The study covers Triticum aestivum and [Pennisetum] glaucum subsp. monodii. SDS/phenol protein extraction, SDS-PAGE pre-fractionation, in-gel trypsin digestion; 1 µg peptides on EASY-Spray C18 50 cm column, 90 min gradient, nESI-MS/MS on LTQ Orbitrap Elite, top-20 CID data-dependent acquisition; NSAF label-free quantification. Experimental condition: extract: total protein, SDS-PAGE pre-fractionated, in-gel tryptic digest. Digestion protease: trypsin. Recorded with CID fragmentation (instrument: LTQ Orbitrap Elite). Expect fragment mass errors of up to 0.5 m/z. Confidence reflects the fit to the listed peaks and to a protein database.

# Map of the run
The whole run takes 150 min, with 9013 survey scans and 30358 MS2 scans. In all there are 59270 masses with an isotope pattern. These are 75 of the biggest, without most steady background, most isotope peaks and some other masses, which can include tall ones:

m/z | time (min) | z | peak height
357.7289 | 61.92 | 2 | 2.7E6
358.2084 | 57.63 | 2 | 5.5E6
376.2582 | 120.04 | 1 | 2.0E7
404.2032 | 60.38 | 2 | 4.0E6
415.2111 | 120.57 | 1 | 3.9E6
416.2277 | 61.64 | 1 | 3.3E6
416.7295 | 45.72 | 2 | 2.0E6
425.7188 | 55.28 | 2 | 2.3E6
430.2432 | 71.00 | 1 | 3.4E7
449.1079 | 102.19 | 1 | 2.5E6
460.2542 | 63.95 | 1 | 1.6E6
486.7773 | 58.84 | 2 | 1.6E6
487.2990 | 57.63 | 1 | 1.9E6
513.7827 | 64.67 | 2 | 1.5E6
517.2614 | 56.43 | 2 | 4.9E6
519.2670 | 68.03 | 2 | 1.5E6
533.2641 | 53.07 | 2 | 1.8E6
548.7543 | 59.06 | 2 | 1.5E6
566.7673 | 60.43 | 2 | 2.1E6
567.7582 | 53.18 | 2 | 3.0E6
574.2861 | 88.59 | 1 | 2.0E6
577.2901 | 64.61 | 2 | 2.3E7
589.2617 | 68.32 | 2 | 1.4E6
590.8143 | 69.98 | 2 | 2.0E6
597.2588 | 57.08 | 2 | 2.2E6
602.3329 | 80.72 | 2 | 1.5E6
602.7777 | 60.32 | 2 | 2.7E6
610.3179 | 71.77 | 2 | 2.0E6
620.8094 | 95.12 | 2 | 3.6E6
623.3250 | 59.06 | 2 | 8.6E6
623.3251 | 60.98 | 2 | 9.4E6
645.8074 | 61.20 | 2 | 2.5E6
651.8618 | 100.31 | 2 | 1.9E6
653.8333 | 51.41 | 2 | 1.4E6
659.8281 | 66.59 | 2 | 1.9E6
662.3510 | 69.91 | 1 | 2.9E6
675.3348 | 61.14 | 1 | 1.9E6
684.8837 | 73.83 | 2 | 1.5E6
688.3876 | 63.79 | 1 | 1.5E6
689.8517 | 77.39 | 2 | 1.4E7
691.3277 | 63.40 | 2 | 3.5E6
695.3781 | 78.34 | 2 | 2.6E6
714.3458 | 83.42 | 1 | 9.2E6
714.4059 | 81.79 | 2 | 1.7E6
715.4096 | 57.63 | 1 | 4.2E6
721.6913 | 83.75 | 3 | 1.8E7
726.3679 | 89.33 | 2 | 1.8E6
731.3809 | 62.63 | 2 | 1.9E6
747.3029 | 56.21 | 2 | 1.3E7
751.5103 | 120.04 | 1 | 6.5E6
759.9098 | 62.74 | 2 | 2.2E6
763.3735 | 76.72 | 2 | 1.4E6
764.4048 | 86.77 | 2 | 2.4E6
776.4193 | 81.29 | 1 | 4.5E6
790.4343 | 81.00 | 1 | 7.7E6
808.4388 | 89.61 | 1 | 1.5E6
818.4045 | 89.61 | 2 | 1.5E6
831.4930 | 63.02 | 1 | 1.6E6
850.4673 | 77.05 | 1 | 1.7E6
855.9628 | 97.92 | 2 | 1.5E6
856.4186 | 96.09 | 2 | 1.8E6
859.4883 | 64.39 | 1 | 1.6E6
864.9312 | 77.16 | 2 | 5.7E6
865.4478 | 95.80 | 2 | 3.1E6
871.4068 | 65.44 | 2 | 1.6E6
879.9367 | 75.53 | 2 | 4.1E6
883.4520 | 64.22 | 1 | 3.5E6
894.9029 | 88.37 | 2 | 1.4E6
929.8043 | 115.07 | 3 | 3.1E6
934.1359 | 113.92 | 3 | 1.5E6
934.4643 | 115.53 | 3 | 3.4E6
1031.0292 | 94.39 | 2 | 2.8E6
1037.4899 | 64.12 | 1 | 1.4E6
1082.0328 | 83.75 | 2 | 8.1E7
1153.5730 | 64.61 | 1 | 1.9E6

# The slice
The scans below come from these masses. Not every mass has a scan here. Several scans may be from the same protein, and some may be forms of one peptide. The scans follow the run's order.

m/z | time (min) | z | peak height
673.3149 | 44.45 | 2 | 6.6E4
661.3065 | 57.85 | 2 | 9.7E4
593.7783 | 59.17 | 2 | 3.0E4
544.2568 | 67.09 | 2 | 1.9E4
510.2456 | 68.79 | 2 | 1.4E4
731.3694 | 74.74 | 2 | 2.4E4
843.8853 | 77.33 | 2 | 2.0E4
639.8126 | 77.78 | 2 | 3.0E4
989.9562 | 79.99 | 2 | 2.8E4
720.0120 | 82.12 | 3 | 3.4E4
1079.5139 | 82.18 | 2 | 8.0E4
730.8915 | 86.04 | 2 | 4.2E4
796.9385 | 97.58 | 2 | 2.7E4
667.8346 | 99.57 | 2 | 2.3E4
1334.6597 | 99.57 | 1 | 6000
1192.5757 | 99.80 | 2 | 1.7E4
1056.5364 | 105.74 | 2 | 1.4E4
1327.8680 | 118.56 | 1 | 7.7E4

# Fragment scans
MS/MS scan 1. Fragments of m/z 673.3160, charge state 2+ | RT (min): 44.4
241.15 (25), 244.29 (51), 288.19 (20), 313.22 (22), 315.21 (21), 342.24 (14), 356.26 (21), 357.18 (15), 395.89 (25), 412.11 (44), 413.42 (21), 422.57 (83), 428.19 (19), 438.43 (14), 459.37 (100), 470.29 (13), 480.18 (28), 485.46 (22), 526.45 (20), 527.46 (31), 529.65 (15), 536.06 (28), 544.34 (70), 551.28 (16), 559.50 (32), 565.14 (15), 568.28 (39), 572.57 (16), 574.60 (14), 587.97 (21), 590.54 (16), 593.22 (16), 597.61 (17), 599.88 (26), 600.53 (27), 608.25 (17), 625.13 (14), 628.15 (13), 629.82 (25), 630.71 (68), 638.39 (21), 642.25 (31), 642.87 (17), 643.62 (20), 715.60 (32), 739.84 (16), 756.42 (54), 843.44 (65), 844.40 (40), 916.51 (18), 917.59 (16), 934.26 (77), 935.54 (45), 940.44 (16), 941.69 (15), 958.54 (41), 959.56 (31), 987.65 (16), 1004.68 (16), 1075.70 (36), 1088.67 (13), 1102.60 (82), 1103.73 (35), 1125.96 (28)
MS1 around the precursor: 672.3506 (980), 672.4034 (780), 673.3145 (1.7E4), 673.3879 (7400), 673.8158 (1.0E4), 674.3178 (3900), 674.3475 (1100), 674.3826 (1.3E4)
Assignment: (ac)-SEEDSTSRPAPK, 0.98
From: Soluble inorganic pyrophosphatase (CFC21_039668, A0A9R1JS36, Triticum aestivum)
Matched peaks:
241.15 25 b2-18
244.29 51 y2
288.19 20 ?
313.22 22 ?
315.21 21 y3
342.24 14 ?
356.26 21 ?
357.18 15 ?
395.89 25 ?
412.11 44 y4
413.42 21 ?
422.57 83 y8^2+
428.19 19 ?
438.43 14 ?
459.37 100 ?
470.29 13 ?
480.18 28 ?
485.46 22 ?
526.45 20 ?
527.46 31 ?
529.65 15 ?
536.06 28 ?
544.34 70 y10^2+
551.28 16 y5-17
559.50 32 ?
565.14 15 ?
568.28 39 y5
572.57 16 ?
574.60 14 ?
587.97 21 ?
590.54 16 ?
593.22 16 ?
597.61 17 ?
599.88 26 ?
600.53 27 ?
608.25 17 ?
625.13 14 ?
628.15 13 ?
629.82 25 ?
630.71 68 ?
638.39 21 y6-17
642.25 31 ?
642.87 17 ?
643.62 20 ?
715.60 32 ?
739.84 16 ?
756.42 54 y7
843.44 65 y8
844.40 40 y8 iso1
916.51 18 ?
917.59 16 ?
934.26 77 b8
935.54 45 ?
940.44 16 y9-18
941.69 15 ?
958.54 41 y9
959.56 31 y9 iso1
987.65 16 ?
1004.68 16 ?
1075.70 36 ?
1088.67 13 ?
1102.60 82 b10
1103.73 35 b10 iso1
1125.96 28 ?

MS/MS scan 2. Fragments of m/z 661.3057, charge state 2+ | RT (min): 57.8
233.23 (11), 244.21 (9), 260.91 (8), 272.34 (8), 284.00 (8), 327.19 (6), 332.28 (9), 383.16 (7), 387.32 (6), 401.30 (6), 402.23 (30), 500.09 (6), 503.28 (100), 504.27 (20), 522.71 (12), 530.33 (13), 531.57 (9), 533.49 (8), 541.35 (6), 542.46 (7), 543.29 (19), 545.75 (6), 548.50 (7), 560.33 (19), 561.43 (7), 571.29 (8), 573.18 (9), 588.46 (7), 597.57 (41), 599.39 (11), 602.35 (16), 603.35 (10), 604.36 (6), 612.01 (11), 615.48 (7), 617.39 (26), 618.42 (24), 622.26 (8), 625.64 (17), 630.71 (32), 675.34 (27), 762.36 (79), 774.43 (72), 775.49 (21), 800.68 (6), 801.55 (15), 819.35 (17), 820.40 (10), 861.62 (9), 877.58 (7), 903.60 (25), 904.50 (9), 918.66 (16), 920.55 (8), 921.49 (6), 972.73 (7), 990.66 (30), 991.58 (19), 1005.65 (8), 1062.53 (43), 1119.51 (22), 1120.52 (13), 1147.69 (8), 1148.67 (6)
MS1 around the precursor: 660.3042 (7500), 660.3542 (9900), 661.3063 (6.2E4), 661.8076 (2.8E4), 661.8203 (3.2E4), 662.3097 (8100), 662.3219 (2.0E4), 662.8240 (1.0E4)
Assignment: AMESEDGVTGAVR, 0.99
From: sterol 3beta-glucosyltransferase (CAMPLR22A2D_LOCUS125, A0A7H4LAA1, Triticum aestivum)
Matched peaks:
233.23 11 ?
244.21 9 ?
260.91 8 ?
272.34 8 ?
284.00 8 ?
327.19 6 y3-18
332.28 9 b3
383.16 7 ?
387.32 6 ?
401.30 6 b4-18
402.23 30 y4
500.09 6 ?
503.28 100 y5
504.27 20 y5 iso1
522.71 12 ?
530.33 13 b5-18
531.57 9 ?
533.49 8 ?
541.35 6 ?
542.46 7 ?
543.29 19 ?
545.75 6 ?
548.50 7 ?
560.33 19 y11^2+
561.43 7 ?
571.29 8 ?
573.18 9 ?
588.46 7 ?
597.57 41 ?
599.39 11 ?
602.35 16 y6
603.35 10 ?
604.36 6 ?
612.01 11 ?
615.48 7 ?
617.39 26 ?
618.42 24 ?
622.26 8 ?
625.64 17 ?
630.71 32 ?
675.34 27 ?
762.36 79 ?
774.43 72 y8
775.49 21 y8 iso1
800.68 6 ?
801.55 15 ?
819.35 17 b8
820.40 10 b8 iso1
861.62 9 ?
877.58 7 ?
903.60 25 y9
904.50 9 y9 iso1
918.66 16 ?
920.55 8 ?
921.49 6 ?
972.73 7 ?
990.66 30 ?
991.58 19 ?
1005.65 8 ?
1062.53 43 ?
1119.51 22 y11
1120.52 13 y11 iso1
1147.69 8 b12
1148.67 6 b12 iso1

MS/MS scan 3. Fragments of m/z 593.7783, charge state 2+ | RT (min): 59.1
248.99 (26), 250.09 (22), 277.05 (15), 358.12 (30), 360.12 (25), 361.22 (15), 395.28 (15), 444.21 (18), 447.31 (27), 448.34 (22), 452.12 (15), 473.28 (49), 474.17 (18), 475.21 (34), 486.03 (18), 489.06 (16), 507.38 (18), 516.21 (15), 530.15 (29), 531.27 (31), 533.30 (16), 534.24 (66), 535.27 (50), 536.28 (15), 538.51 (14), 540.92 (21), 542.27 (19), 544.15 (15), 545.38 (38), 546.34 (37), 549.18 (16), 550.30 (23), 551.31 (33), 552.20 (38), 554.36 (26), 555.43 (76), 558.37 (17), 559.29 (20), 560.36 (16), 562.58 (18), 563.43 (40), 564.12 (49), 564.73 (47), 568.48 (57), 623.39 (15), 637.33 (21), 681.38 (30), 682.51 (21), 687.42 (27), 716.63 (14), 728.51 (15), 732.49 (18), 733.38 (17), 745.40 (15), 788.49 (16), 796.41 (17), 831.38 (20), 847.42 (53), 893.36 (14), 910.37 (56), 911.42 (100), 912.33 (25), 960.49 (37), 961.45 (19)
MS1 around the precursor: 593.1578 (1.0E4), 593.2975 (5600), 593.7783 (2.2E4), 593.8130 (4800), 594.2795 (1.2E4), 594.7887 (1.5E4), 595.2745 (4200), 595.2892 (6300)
Assignment: YIDNFSSGQR, 0.90
From: DNA/pantothenate metabolism flavoprotein C-terminal domain-containing protein (CFC21_100378, A0A9R1N2V6, Triticum aestivum)
Matched peaks:
248.99 26 ?
250.09 22 ?
277.05 15 b2
358.12 30 ?
360.12 25 y3
361.22 15 ?
395.28 15 ?
444.21 18 ?
447.31 27 y4
448.34 22 ?
452.12 15 ?
473.28 49 ?
474.17 18 ?
475.21 34 ?
486.03 18 ?
489.06 16 b4-17
507.38 18 ?
516.21 15 ?
530.15 29 ?
531.27 31 ?
533.30 16 ?
534.24 66 y5
535.27 50 ?
536.28 15 ?
538.51 14 ?
540.92 21 ?
542.27 19 ?
544.15 15 ?
545.38 38 ?
546.34 37 ?
549.18 16 ?
550.30 23 ?
551.31 33 ?
552.20 38 ?
554.36 26 ?
555.43 76 ?
558.37 17 ?
559.29 20 ?
560.36 16 ?
562.58 18 ?
563.43 40 ?
564.12 49 ?
564.73 47 ?
568.48 57 ?
623.39 15 ?
637.33 21 ?
681.38 30 y6
682.51 21 ?
687.42 27 ?
716.63 14 ?
728.51 15 ?
732.49 18 ?
733.38 17 ?
745.40 15 ?
788.49 16 ?
796.41 17 ?
831.38 20 ?
847.42 53 ?
893.36 14 y8-17
910.37 56 y8
911.42 100 ?
912.33 25 ?
960.49 37 ?
961.45 19 ?

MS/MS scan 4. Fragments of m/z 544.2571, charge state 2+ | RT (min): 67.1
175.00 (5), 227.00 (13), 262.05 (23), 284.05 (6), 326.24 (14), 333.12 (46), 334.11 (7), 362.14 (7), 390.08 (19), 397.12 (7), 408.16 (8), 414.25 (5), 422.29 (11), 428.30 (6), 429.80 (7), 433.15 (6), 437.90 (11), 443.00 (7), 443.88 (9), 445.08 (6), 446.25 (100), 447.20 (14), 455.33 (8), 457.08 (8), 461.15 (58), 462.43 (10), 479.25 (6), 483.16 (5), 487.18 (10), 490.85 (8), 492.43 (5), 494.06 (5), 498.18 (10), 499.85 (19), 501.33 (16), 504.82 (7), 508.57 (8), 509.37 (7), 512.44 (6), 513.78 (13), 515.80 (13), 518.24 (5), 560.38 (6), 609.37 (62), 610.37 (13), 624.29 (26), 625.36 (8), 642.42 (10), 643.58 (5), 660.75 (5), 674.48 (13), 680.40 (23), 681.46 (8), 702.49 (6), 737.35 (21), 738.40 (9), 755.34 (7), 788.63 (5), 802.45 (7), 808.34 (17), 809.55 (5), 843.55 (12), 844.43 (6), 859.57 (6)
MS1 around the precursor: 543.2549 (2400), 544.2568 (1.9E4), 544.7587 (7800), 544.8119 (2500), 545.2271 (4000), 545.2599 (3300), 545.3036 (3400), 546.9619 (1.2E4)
Assignment: EDYAYLASR, 0.99
From: Peptidase M28 domain-containing protein (CFC21_047927, A0A9R1K1M1, Triticum aestivum)
Matched peaks:
175.00 5 y1
227.00 13 b2-18
262.05 23 y2
284.05 6 ?
326.24 14 ?
333.12 46 y3
334.11 7 ?
362.14 7 ?
390.08 19 b3-18
397.12 7 ?
408.16 8 b3
414.25 5 ?
422.29 11 y7^2+
428.30 6 y4-18
429.80 7 ?
433.15 6 ?
437.90 11 ?
443.00 7 ?
443.88 9 ?
445.08 6 ?
446.25 100 y4
447.20 14 y4 iso1
455.33 8 ?
457.08 8 ?
461.15 58 b4-18
462.43 10 ?
479.25 6 b4
483.16 5 ?
487.18 10 ?
490.85 8 ?
492.43 5 ?
494.06 5 ?
498.18 10 ?
499.85 19 ?
501.33 16 ?
504.82 7 ?
508.57 8 ?
509.37 7 ?
512.44 6 ?
513.78 13 ?
515.80 13 ?
518.24 5 ?
560.38 6 ?
609.37 62 y5
610.37 13 y5 iso1
624.29 26 b5-18
625.36 8 b5-18 iso1
642.42 10 ?
643.58 5 ?
660.75 5 ?
674.48 13 ?
680.40 23 y6
681.46 8 y6 iso1
702.49 6 ?
737.35 21 b6-18
738.40 9 b6-18 iso1
755.34 7 b6
788.63 5 ?
802.45 7 ?
808.34 17 b7-18
809.55 5 ?
843.55 12 y7
844.43 6 y7 iso1
859.57 6 ?

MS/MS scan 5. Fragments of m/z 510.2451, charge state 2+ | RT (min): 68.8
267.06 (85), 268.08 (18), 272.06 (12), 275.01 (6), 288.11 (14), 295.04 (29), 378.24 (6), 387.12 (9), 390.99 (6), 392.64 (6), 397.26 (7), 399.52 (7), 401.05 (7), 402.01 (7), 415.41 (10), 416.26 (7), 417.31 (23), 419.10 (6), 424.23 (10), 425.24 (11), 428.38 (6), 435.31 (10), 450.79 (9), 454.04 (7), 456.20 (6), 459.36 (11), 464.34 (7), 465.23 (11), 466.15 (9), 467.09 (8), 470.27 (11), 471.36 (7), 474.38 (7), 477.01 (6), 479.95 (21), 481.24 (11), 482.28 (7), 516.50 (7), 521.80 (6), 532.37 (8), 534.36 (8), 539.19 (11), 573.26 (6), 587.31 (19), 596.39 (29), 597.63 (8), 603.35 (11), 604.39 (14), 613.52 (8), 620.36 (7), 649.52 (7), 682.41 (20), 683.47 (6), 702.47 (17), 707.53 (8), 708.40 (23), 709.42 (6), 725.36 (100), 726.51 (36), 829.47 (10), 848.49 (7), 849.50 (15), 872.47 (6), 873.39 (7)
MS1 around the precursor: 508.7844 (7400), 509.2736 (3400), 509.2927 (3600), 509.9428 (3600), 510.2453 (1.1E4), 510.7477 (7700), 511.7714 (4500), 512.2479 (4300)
Assignment: FFEDYK(carb)K, 0.90
From: Soluble inorganic pyrophosphatase (CFC21_039668, A0A9R1JS36, Triticum aestivum)
Matched peaks:
267.06 85 a2
268.08 18 ?
272.06 12 ?
275.01 6 ?
288.11 14 ?
295.04 29 b2
378.24 6 ?
387.12 9 ?
390.99 6 ?
392.64 6 ?
397.26 7 ?
399.52 7 ?
401.05 7 ?
402.01 7 ?
415.41 10 ?
416.26 7 ?
417.31 23 ?
419.10 6 ?
424.23 10 b3
425.24 11 ?
428.38 6 ?
435.31 10 ?
450.79 9 ?
454.04 7 ?
456.20 6 ?
459.36 11 ?
464.34 7 y3-17
465.23 11 ?
466.15 9 ?
467.09 8 ?
470.27 11 ?
471.36 7 ?
474.38 7 ?
477.01 6 ?
479.95 21 ?
481.24 11 y3
482.28 7 ?
516.50 7 ?
521.80 6 ?
532.37 8 ?
534.36 8 ?
539.19 11 b4
573.26 6 ?
587.31 19 ?
596.39 29 y4
597.63 8 ?
603.35 11 ?
604.39 14 ?
613.52 8 ?
620.36 7 ?
649.52 7 ?
682.41 20 ?
683.47 6 ?
702.47 17 b5
707.53 8 ?
708.40 23 y5-17
709.42 6 y5-17 iso1
725.36 100 y5
726.51 36 y5 iso1
829.47 10 ?
848.49 7 ?
849.50 15 ?
872.47 6 y6
873.39 7 b6

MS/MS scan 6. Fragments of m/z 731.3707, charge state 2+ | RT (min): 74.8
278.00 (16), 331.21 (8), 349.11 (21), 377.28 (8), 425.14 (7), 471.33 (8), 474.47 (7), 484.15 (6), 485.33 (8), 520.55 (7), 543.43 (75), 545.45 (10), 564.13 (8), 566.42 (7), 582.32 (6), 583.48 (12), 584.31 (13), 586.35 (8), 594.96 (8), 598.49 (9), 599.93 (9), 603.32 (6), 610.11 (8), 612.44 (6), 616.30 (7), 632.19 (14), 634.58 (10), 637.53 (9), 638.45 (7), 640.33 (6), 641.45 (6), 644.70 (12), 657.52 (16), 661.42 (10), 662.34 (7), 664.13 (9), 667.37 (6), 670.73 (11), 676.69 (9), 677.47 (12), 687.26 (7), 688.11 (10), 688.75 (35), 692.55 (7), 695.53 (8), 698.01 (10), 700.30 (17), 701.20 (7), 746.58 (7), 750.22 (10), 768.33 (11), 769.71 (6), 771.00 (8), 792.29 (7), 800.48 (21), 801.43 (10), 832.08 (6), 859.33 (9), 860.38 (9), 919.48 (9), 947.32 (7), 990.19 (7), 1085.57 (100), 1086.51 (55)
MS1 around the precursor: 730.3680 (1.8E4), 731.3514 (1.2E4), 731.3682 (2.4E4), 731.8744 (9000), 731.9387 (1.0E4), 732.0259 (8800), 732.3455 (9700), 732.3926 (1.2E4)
Assignment: GYGVPELNSAVAER, 0.99
From: Aminotransferase class I/classII large domain-containing protein (LOC123112174, A0A3B6LMZ8, Triticum aestivum)
Matched peaks:
278.00 16 b3
331.21 8 ?
349.11 21 a4
377.28 8 b4
425.14 7 ?
471.33 8 ?
474.47 7 ?
484.15 6 ?
485.33 8 ?
520.55 7 ?
543.43 75 y10^2+
545.45 10 y5
564.13 8 ?
566.42 7 ?
582.32 6 ?
583.48 12 ?
584.31 13 ?
586.35 8 ?
594.96 8 ?
598.49 9 ?
599.93 9 ?
603.32 6 b6
610.11 8 ?
612.44 6 ?
616.30 7 ?
632.19 14 y6
634.58 10 ?
637.53 9 ?
638.45 7 ?
640.33 6 ?
641.45 6 ?
644.70 12 ?
657.52 16 ?
661.42 10 ?
662.34 7 ?
664.13 9 ?
667.37 6 ?
670.73 11 ?
676.69 9 ?
677.47 12 ?
687.26 7 ?
688.11 10 ?
688.75 35 ?
692.55 7 ?
695.53 8 ?
698.01 10 ?
700.30 17 ?
701.20 7 ?
746.58 7 ?
750.22 10 ?
768.33 11 ?
769.71 6 ?
771.00 8 ?
792.29 7 ?
800.48 21 ?
801.43 10 ?
832.08 6 ?
859.33 9 y8
860.38 9 ?
919.48 9 ?
947.32 7 ?
990.19 7 ?
1085.57 100 y10
1086.51 55 y10 iso1

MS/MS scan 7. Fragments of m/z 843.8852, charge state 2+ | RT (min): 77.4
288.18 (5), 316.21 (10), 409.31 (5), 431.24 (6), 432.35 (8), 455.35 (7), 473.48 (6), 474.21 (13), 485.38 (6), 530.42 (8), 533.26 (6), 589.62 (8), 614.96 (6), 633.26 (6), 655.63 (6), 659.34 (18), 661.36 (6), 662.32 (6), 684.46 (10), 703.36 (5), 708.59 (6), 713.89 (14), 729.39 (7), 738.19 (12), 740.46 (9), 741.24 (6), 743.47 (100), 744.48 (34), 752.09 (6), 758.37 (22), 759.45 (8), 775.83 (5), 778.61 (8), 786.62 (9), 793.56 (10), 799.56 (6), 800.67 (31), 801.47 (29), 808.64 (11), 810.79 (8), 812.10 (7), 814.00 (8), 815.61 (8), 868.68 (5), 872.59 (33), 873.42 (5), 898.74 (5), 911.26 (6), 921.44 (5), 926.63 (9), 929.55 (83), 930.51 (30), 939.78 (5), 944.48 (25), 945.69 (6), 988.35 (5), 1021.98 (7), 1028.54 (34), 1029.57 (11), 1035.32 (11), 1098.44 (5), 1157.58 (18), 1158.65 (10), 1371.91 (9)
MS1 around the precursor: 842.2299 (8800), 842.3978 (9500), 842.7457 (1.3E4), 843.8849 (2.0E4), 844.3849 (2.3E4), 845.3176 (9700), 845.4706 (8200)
Assignment: WEDVEVGEPGDGEIR, 0.99
From: Probable quinone oxidoreductase (LOC123099161, A0A3B6JRT5, Triticum aestivum)
Matched peaks:
288.18 5 ?
316.21 10 b2
409.31 5 ?
431.24 6 b3
432.35 8 ?
455.35 7 ?
473.48 6 ?
474.21 13 y4
485.38 6 ?
530.42 8 b4
533.26 6 ?
589.62 8 ?
614.96 6 ?
633.26 6 ?
655.63 6 ?
659.34 18 b5
661.36 6 ?
662.32 6 ?
684.46 10 ?
703.36 5 ?
708.59 6 ?
713.89 14 ?
729.39 7 ?
738.19 12 ?
740.46 9 b6-18
741.24 6 ?
743.47 100 y7
744.48 34 y7 iso1
752.09 6 ?
758.37 22 b6
759.45 8 b6 iso1
775.83 5 ?
778.61 8 ?
786.62 9 ?
793.56 10 ?
799.56 6 ?
800.67 31 ?
801.47 29 ?
808.64 11 ?
810.79 8 ?
812.10 7 ?
814.00 8 ?
815.61 8 ?
868.68 5 ?
872.59 33 y8
873.42 5 y8 iso1
898.74 5 ?
911.26 6 ?
921.44 5 ?
926.63 9 ?
929.55 83 y9
930.51 30 y9 iso1
939.78 5 ?
944.48 25 b8
945.69 6 ?
988.35 5 ?
1021.98 7 ?
1028.54 34 y10
1029.57 11 y10 iso1
1035.32 11 ?
1098.44 5 b10
1157.58 18 y11
1158.65 10 y11 iso1
1371.91 9 y13

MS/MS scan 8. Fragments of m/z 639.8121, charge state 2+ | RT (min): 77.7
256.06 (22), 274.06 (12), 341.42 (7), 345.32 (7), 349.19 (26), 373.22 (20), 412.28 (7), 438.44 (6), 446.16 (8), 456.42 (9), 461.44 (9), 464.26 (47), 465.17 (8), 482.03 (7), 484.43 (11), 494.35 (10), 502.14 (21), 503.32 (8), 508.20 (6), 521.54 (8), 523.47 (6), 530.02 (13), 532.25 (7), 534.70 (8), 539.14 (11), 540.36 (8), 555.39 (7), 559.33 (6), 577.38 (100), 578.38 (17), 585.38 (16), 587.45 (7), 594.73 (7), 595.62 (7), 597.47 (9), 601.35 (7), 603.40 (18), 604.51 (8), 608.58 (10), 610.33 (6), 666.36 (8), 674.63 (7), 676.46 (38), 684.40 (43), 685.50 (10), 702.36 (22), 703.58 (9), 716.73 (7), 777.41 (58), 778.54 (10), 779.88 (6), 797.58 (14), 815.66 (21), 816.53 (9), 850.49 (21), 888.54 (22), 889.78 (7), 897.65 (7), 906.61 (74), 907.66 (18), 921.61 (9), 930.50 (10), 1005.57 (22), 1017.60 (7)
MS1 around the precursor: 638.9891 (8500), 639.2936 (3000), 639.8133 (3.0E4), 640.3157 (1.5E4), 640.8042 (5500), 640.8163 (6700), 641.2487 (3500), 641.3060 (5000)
Assignment: DSAVETVLDSSR, 0.99
From: NECAP PHear domain-containing protein (LOC123181062, A0A3B5XXZ3, Triticum aestivum)
Matched peaks:
256.06 22 b3-18
274.06 12 b3
341.42 7 ?
345.32 7 a4
349.19 26 y3
373.22 20 b4
412.28 7 ?
438.44 6 ?
446.16 8 y4-18
456.42 9 ?
461.44 9 ?
464.26 47 y4
465.17 8 y4 iso1
482.03 7 ?
484.43 11 ?
494.35 10 ?
502.14 21 b5
503.32 8 ?
508.20 6 ?
521.54 8 ?
523.47 6 ?
530.02 13 ?
532.25 7 ?
534.70 8 ?
539.14 11 ?
540.36 8 ?
555.39 7 ?
559.33 6 y5-18
577.38 100 y5
578.38 17 y5 iso1
585.38 16 b6-18
587.45 7 ?
594.73 7 ?
595.62 7 ?
597.47 9 ?
601.35 7 ?
603.40 18 b6
604.51 8 b6 iso1
608.58 10 ?
610.33 6 ?
666.36 8 ?
674.63 7 ?
676.46 38 y6
684.40 43 b7-18
685.50 10 b7-18 iso1
702.36 22 b7
703.58 9 ?
716.73 7 ?
777.41 58 y7
778.54 10 y7 iso1
779.88 6 ?
797.58 14 ?
815.66 21 ?
816.53 9 ?
850.49 21 ?
888.54 22 y8-18
889.78 7 ?
897.65 7 ?
906.61 74 y8
907.66 18 y8 iso1
921.61 9 ?
930.50 10 b9
1005.57 22 y9
1017.60 7 b10

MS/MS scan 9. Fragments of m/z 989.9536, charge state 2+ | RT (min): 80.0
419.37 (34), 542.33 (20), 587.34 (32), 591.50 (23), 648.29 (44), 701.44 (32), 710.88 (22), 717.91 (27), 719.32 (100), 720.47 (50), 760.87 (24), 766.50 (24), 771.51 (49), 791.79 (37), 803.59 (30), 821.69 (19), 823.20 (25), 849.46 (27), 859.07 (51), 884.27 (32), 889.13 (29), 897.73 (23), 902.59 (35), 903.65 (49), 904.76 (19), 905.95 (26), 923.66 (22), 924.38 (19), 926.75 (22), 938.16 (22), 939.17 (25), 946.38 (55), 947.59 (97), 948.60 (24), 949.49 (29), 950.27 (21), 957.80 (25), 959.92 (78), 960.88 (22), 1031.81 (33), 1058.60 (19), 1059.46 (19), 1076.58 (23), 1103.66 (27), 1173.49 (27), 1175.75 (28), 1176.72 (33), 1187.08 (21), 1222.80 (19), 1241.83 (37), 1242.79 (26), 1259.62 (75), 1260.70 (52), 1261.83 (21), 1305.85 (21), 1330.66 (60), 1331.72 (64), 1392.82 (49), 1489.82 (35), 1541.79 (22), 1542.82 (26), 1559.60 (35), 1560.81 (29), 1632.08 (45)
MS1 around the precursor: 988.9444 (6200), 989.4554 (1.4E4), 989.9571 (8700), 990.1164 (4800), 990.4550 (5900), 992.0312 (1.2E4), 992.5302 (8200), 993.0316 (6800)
Assignment: no confident match

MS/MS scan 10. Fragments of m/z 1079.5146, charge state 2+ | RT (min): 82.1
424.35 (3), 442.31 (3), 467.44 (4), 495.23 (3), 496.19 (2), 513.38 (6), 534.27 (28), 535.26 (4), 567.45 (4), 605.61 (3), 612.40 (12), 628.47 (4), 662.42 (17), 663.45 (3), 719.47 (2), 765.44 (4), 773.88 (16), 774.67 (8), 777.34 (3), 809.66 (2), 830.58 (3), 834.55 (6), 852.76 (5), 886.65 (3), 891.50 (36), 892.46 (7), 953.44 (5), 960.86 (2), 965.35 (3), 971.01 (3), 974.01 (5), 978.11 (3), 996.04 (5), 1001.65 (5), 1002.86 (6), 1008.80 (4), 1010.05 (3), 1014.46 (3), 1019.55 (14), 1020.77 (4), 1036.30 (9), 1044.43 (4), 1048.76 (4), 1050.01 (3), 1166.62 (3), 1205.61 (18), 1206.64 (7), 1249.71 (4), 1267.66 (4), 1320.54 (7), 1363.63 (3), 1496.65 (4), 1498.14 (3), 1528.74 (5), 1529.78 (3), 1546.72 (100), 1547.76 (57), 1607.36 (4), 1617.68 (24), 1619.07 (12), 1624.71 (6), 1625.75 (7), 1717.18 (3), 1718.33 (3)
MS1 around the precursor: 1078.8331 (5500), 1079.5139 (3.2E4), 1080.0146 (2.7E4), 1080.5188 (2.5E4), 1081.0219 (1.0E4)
Assignment: LVGGDVAPEDWQGGDGAPVYR, 0.99
From: Peptidase M28 domain-containing protein (CFC21_047927, A0A9R1K1M1, Triticum aestivum)
Matched peaks:
424.35 3 b5-18
442.31 3 b5
467.44 4 ?
495.23 3 ?
496.19 2 ?
513.38 6 a6
534.27 28 y4
535.26 4 y4 iso1
567.45 4 ?
605.61 3 ?
612.40 12 b7
628.47 4 ?
662.42 17 y6
663.45 3 y6 iso1
719.47 2 ?
765.44 4 ?
773.88 16 y14^2+
774.67 8 ?
777.34 3 y7
809.66 2 ?
830.58 3 ?
834.55 6 y8
852.76 5 ?
886.65 3 ?
891.50 36 y9
892.46 7 y9 iso1
953.44 5 b10
960.86 2 ?
965.35 3 ?
971.01 3 ?
974.01 5 ?
978.11 3 ?
996.04 5 ?
1001.65 5 ?
1002.86 6 ?
1008.80 4 ?
1010.05 3 ?
1014.46 3 ?
1019.55 14 y10
1020.77 4 ?
1036.30 9 ?
1044.43 4 ?
1048.76 4 ?
1050.01 3 ?
1166.62 3 ?
1205.61 18 y11
1206.64 7 y11 iso1
1249.71 4 b12-18
1267.66 4 b12
1320.54 7 y12
1363.63 3 b14-18
1496.65 4 b15
1498.14 3 ?
1528.74 5 y14-18
1529.78 3 ?
1546.72 100 y14
1547.76 57 y14 iso1
1607.36 4 ?
1617.68 24 y15
1619.07 12 ?
1624.71 6 b17
1625.75 7 b17 iso1
1717.18 3 ?
1718.33 3 ?

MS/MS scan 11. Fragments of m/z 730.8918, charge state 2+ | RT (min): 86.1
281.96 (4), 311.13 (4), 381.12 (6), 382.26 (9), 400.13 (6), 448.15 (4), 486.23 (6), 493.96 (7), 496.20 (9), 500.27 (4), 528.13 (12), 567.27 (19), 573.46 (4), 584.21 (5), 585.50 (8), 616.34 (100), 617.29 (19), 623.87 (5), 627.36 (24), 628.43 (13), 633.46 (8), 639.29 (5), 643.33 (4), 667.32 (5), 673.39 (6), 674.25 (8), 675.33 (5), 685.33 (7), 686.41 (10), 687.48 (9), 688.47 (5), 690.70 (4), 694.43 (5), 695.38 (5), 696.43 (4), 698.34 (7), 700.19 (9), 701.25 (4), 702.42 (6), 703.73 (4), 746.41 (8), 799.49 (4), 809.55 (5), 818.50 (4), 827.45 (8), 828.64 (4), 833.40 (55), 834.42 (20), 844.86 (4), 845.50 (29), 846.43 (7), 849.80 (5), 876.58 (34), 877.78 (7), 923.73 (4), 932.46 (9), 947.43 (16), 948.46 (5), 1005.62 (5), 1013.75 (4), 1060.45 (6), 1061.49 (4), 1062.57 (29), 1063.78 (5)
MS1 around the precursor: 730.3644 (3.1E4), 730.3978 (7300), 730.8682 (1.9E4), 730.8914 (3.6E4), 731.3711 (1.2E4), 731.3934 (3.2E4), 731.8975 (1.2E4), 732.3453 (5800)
Assignment: EVAVDAFLPATTAR, 0.90
From: Soluble inorganic pyrophosphatase (CFC21_039668, A0A9R1JS36, Triticum aestivum)
Matched peaks:
281.96 4 ?
311.13 4 ?
381.12 6 ?
382.26 9 b4-17
400.13 6 ?
448.15 4 ?
486.23 6 a5
493.96 7 ?
496.20 9 b5-18
500.27 4 ?
528.13 12 ?
567.27 19 b6-18
573.46 4 ?
584.21 5 ?
585.50 8 ?
616.34 100 y6
617.29 19 y6 iso1
623.87 5 ?
627.36 24 ?
628.43 13 ?
633.46 8 ?
639.29 5 ?
643.33 4 ?
667.32 5 ?
673.39 6 ?
674.25 8 ?
675.33 5 ?
685.33 7 ?
686.41 10 ?
687.48 9 ?
688.47 5 ?
690.70 4 ?
694.43 5 ?
695.38 5 ?
696.43 4 ?
698.34 7 ?
700.19 9 ?
701.25 4 ?
702.42 6 ?
703.73 4 ?
746.41 8 ?
799.49 4 ?
809.55 5 ?
818.50 4 ?
827.45 8 b8-18
828.64 4 b8-18 iso1
833.40 55 ?
834.42 20 ?
844.86 4 ?
845.50 29 b8
846.43 7 b8 iso1
849.80 5 ?
876.58 34 y8
877.78 7 ?
923.73 4 ?
932.46 9 ?
947.43 16 y9
948.46 5 y9 iso1
1005.62 5 ?
1013.75 4 ?
1060.45 6 ?
1061.49 4 ?
1062.57 29 y10
1063.78 5 ?

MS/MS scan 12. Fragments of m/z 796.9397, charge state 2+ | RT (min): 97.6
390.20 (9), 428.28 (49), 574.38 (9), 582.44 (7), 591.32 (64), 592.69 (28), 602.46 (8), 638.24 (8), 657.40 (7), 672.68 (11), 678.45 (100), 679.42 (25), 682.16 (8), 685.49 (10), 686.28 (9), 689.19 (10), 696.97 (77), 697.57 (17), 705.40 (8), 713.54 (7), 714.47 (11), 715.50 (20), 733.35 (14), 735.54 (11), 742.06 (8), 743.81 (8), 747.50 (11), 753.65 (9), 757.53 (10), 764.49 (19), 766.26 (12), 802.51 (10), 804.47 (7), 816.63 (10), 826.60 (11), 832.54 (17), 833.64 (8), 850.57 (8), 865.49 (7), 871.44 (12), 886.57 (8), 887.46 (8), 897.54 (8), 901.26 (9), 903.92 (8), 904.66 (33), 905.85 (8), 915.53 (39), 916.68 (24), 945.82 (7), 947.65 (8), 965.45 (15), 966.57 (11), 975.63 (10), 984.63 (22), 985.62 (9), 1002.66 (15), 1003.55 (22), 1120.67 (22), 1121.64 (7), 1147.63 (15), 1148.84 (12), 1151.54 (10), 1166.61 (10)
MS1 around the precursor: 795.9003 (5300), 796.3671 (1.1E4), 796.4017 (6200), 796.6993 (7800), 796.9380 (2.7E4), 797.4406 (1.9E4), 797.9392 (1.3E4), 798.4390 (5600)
Assignment: VTPYEVLLSYPVGR, 0.99
From: Peptidase M28 domain-containing protein (CFC21_047927, A0A9R1K1M1, Triticum aestivum)
Matched peaks:
390.20 9 ?
428.28 49 y4
574.38 9 y5-17
582.44 7 ?
591.32 64 y5
592.69 28 ?
602.46 8 ?
638.24 8 ?
657.40 7 ?
672.68 11 ?
678.45 100 y6
679.42 25 y6 iso1
682.16 8 ?
685.49 10 ?
686.28 9 ?
689.19 10 b6
696.97 77 y12^2+
697.57 17 ?
705.40 8 ?
713.54 7 ?
714.47 11 ?
715.50 20 ?
733.35 14 ?
735.54 11 ?
742.06 8 ?
743.81 8 ?
747.50 11 y13^2+
753.65 9 ?
757.53 10 ?
764.49 19 ?
766.26 12 ?
802.51 10 b7
804.47 7 ?
816.63 10 ?
826.60 11 ?
832.54 17 ?
833.64 8 ?
850.57 8 ?
865.49 7 ?
871.44 12 ?
886.57 8 y8-18
887.46 8 ?
897.54 8 b8-18
901.26 9 ?
903.92 8 ?
904.66 33 y8
905.85 8 y8 iso1
915.53 39 b8
916.68 24 b8 iso1
945.82 7 ?
947.65 8 ?
965.45 15 ?
966.57 11 ?
975.63 10 ?
984.63 22 b9-18
985.62 9 b9-18 iso1
1002.66 15 b9
1003.55 22 y9
1120.67 22 ?
1121.64 7 ?
1147.63 15 b10-18
1148.84 12 ?
1151.54 10 ?
1166.61 10 ?

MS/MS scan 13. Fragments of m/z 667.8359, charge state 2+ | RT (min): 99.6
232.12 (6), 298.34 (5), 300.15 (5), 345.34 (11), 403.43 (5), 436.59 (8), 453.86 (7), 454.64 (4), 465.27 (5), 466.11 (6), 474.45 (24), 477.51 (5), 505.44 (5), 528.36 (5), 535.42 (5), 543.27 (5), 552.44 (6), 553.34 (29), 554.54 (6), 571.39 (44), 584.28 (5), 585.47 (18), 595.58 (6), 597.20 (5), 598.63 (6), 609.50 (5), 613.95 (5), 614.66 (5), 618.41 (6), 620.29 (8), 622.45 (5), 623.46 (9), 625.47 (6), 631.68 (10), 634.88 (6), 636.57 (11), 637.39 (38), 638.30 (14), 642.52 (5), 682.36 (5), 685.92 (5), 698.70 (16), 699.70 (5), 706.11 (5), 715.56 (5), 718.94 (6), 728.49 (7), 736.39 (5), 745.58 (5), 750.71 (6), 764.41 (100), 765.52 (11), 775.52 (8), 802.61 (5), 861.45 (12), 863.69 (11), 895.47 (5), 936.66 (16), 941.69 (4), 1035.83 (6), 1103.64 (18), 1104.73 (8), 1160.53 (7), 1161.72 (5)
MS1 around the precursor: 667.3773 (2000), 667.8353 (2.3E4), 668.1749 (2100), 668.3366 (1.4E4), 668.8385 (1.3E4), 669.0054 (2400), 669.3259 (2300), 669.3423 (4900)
Assignment: (ac)-GAEVDALYEIGR, 0.99
From: Sec39 domain-containing protein (LOC123145705, A0A3B6QIP6, Triticum aestivum)
Matched peaks:
232.12 6 y2
298.34 5 ?
300.15 5 b3
345.34 11 y3
403.43 5 ?
436.59 8 ?
453.86 7 ?
454.64 4 ?
465.27 5 ?
466.11 6 ?
474.45 24 y4
477.51 5 ?
505.44 5 ?
528.36 5 ?
535.42 5 ?
543.27 5 ?
552.44 6 ?
553.34 29 ?
554.54 6 ?
571.39 44 ?
584.28 5 ?
585.47 18 b6
595.58 6 ?
597.20 5 ?
598.63 6 ?
609.50 5 ?
613.95 5 ?
614.66 5 ?
618.41 6 ?
620.29 8 y5-17
622.45 5 ?
623.46 9 ?
625.47 6 ?
631.68 10 ?
634.88 6 ?
636.57 11 ?
637.39 38 y5
638.30 14 y5 iso1
642.52 5 ?
682.36 5 ?
685.92 5 ?
698.70 16 ?
699.70 5 ?
706.11 5 ?
715.56 5 ?
718.94 6 ?
728.49 7 ?
736.39 5 ?
745.58 5 ?
750.71 6 ?
764.41 100 ?
765.52 11 ?
775.52 8 ?
802.61 5 ?
861.45 12 b8
863.69 11 ?
895.47 5 ?
936.66 16 y8
941.69 4 ?
1035.83 6 ?
1103.64 18 b10
1104.73 8 b10 iso1
1160.53 7 b11
1161.72 5 b11 iso1

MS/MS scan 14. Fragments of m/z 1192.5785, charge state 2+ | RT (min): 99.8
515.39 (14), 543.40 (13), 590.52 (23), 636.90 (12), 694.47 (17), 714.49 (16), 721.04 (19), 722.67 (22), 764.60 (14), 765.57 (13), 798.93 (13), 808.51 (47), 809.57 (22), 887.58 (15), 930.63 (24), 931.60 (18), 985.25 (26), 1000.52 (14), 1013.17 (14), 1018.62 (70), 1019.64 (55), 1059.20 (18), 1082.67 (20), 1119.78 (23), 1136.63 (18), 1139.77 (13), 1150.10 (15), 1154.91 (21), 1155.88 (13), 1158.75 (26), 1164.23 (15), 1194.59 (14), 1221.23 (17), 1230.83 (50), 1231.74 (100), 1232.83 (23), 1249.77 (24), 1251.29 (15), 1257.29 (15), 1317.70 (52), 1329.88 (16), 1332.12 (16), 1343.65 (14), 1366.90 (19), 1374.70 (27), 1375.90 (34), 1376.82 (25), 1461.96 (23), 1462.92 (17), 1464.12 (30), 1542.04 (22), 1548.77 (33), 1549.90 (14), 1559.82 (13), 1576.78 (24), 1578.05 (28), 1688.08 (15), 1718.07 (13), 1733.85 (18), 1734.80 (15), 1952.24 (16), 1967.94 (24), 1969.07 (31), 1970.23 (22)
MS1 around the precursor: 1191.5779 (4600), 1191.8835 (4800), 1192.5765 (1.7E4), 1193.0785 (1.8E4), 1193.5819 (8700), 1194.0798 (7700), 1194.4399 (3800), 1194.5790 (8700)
Assignment: GFLVSFGQSSGSPDPISM(ox)GDLAAK, 0.80; or GFLVSFGQSSGSPDPISMGDLASK, 0.10
Matched peaks for the first candidate:
515.39 14 ?
543.40 13 ?
590.52 23 ?
636.90 12 ?
694.47 17 ?
714.49 16 ?
721.04 19 ?
722.67 22 ?
764.60 14 ?
765.57 13 ?
798.93 13 ?
808.51 47 y8
809.57 22 y8 iso1
887.58 15 ?
930.63 24 ?
931.60 18 ?
985.25 26 ?
1000.52 14 y10-18
1013.17 14 ?
1018.62 70 y10
1019.64 55 y10 iso1
1059.20 18 ?
1082.67 20 ?
1119.78 23 ?
1136.63 18 b12-18
1139.77 13 ?
1150.10 15 ?
1154.91 21 ?
1155.88 13 ?
1158.75 26 ?
1164.23 15 y23^2+
1194.59 14 ?
1221.23 17 ?
1230.83 50 y12
1231.74 100 ?
1232.83 23 ?
1249.77 24 ?
1251.29 15 ?
1257.29 15 ?
1317.70 52 y13
1329.88 16 ?
1332.12 16 ?
1343.65 14 ?
1366.90 19 ?
1374.70 27 y14
1375.90 34 ?
1376.82 25 ?
1461.96 23 ?
1462.92 17 ?
1464.12 30 ?
1542.04 22 ?
1548.77 33 y16
1549.90 14 y16 iso1
1559.82 13 b16-17
1576.78 24 b16
1578.05 28 ?
1688.08 15 ?
1718.07 13 ?
1733.85 18 y18
1734.80 15 y18 iso1
1952.24 16 ?
1967.94 24 y20
1969.07 31 y20 iso1
1970.23 22 ?

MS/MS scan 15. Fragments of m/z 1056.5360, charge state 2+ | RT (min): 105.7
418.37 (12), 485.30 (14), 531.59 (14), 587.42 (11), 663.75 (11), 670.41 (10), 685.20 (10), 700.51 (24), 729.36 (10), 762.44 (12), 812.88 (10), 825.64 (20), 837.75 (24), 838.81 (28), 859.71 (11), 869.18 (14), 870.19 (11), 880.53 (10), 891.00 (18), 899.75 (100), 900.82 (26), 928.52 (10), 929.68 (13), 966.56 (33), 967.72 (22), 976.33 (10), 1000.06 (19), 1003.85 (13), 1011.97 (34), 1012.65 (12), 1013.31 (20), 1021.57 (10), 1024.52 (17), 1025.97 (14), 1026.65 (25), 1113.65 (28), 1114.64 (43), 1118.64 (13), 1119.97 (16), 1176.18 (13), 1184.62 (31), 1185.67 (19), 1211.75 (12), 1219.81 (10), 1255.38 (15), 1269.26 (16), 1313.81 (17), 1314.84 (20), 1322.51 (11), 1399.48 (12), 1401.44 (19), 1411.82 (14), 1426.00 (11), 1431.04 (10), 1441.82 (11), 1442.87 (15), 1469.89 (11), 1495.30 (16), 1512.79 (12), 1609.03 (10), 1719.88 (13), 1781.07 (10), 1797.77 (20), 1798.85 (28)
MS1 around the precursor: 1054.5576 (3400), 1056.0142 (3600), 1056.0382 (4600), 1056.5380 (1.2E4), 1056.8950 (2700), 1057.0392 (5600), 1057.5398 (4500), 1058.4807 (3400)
Assignment: (carb)-ASLPEEEEAFEHTLLVVR, 0.80
From: NECAP PHear domain-containing protein (LOC123181062, A0A3B5XXZ3, Triticum aestivum), if the peptide is right
Matched peaks:
418.37 12 ?
485.30 14 ?
531.59 14 ?
587.42 11 ?
663.75 11 ?
670.41 10 b6
685.20 10 ?
700.51 24 y6
729.36 10 ?
762.44 12 ?
812.88 10 ?
825.64 20 ?
837.75 24 y7
838.81 28 ?
859.71 11 ?
869.18 14 ?
870.19 11 ?
880.53 10 ?
891.00 18 ?
899.75 100 y15^2+
900.82 26 ?
928.52 10 b8
929.68 13 ?
966.56 33 y8
967.72 22 y8 iso1
976.33 10 ?
1000.06 19 ?
1003.85 13 ?
1011.97 34 ?
1012.65 12 ?
1013.31 20 ?
1021.57 10 ?
1024.52 17 ?
1025.97 14 ?
1026.65 25 ?
1113.65 28 y9
1114.64 43 ?
1118.64 13 ?
1119.97 16 ?
1176.18 13 ?
1184.62 31 y10
1185.67 19 y10 iso1
1211.75 12 ?
1219.81 10 ?
1255.38 15 ?
1269.26 16 ?
1313.81 17 y11
1314.84 20 ?
1322.51 11 ?
1399.48 12 ?
1401.44 19 ?
1411.82 14 ?
1426.00 11 ?
1431.04 10 ?
1441.82 11 ?
1442.87 15 y12
1469.89 11 ?
1495.30 16 ?
1512.79 12 ?
1609.03 10 ?
1719.88 13 ?
1781.07 10 ?
1797.77 20 y15
1798.85 28 ?

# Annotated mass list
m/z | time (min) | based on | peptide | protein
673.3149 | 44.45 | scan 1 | (ac)-SEEDSTSRPAPK | Soluble inorganic pyrophosphatase (A0A9R1JS36)
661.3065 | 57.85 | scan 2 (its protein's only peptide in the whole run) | AMESEDGVTGAVR | sterol 3beta-glucosyltransferase (A0A7H4LAA1) (rests on one peptide)
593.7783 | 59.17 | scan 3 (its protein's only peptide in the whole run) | YIDNFSSGQR | DNA/pantothenate metabolism flavoprotein C-terminal domain-containing protein (A0A9R1N2V6) (rests on one peptide)
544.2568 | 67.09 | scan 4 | EDYAYLASR | Peptidase M28 domain-containing protein (A0A9R1K1M1)
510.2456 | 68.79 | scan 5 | FFEDYK(carb)K | Soluble inorganic pyrophosphatase (A0A9R1JS36)
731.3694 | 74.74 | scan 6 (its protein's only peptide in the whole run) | GYGVPELNSAVAER | Aminotransferase class I/classII large domain-containing protein (A0A3B6LMZ8) (rests on one peptide)
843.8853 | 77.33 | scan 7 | WEDVEVGEPGDGEIR | Probable quinone oxidoreductase (A0A3B6JRT5)
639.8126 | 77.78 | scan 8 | DSAVETVLDSSR | NECAP PHear domain-containing protein (A0A3B5XXZ3)
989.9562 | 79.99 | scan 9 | unknown | -
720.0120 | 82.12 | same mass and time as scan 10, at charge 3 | LVGGDVAPEDWQGGDGAPVYR | Peptidase M28 domain-containing protein (A0A9R1K1M1)
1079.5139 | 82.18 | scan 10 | LVGGDVAPEDWQGGDGAPVYR | Peptidase M28 domain-containing protein (A0A9R1K1M1)
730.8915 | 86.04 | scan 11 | EVAVDAFLPATTAR | Soluble inorganic pyrophosphatase (A0A9R1JS36)
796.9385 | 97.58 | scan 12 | VTPYEVLLSYPVGR | Peptidase M28 domain-containing protein (A0A9R1K1M1)
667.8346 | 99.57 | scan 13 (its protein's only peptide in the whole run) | (ac)-GAEVDALYEIGR | Sec39 domain-containing protein (A0A3B6QIP6) (rests on one peptide)
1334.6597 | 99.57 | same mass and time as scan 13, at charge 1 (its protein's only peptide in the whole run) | (ac)-GAEVDALYEIGR | Sec39 domain-containing protein (A0A3B6QIP6) (rests on one peptide)
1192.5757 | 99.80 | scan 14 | GFLVSFGQSSGSPDPISM(ox)GDLAAK (uncertain) | -
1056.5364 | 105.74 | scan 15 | (carb)-ASLPEEEEAFEHTLLVVR (uncertain) | NECAP PHear domain-containing protein (A0A3B5XXZ3), if the peptide is right
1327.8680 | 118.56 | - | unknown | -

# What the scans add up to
- Scans 1, 5 and 11: 3 peptides of Soluble inorganic pyrophosphatase (CFC21_039668, A0A9R1JS36, Triticum aestivum). These scans cover residues 33-44, 195-201 and 206-219 of its 239 residues.
- Scans 4, 10 and 12: 3 peptides of Peptidase M28 domain-containing protein (CFC21_047927, A0A9R1K1M1, Triticum aestivum). These scans cover residues 110-123, 182-190 and 305-325 of its 750 residues.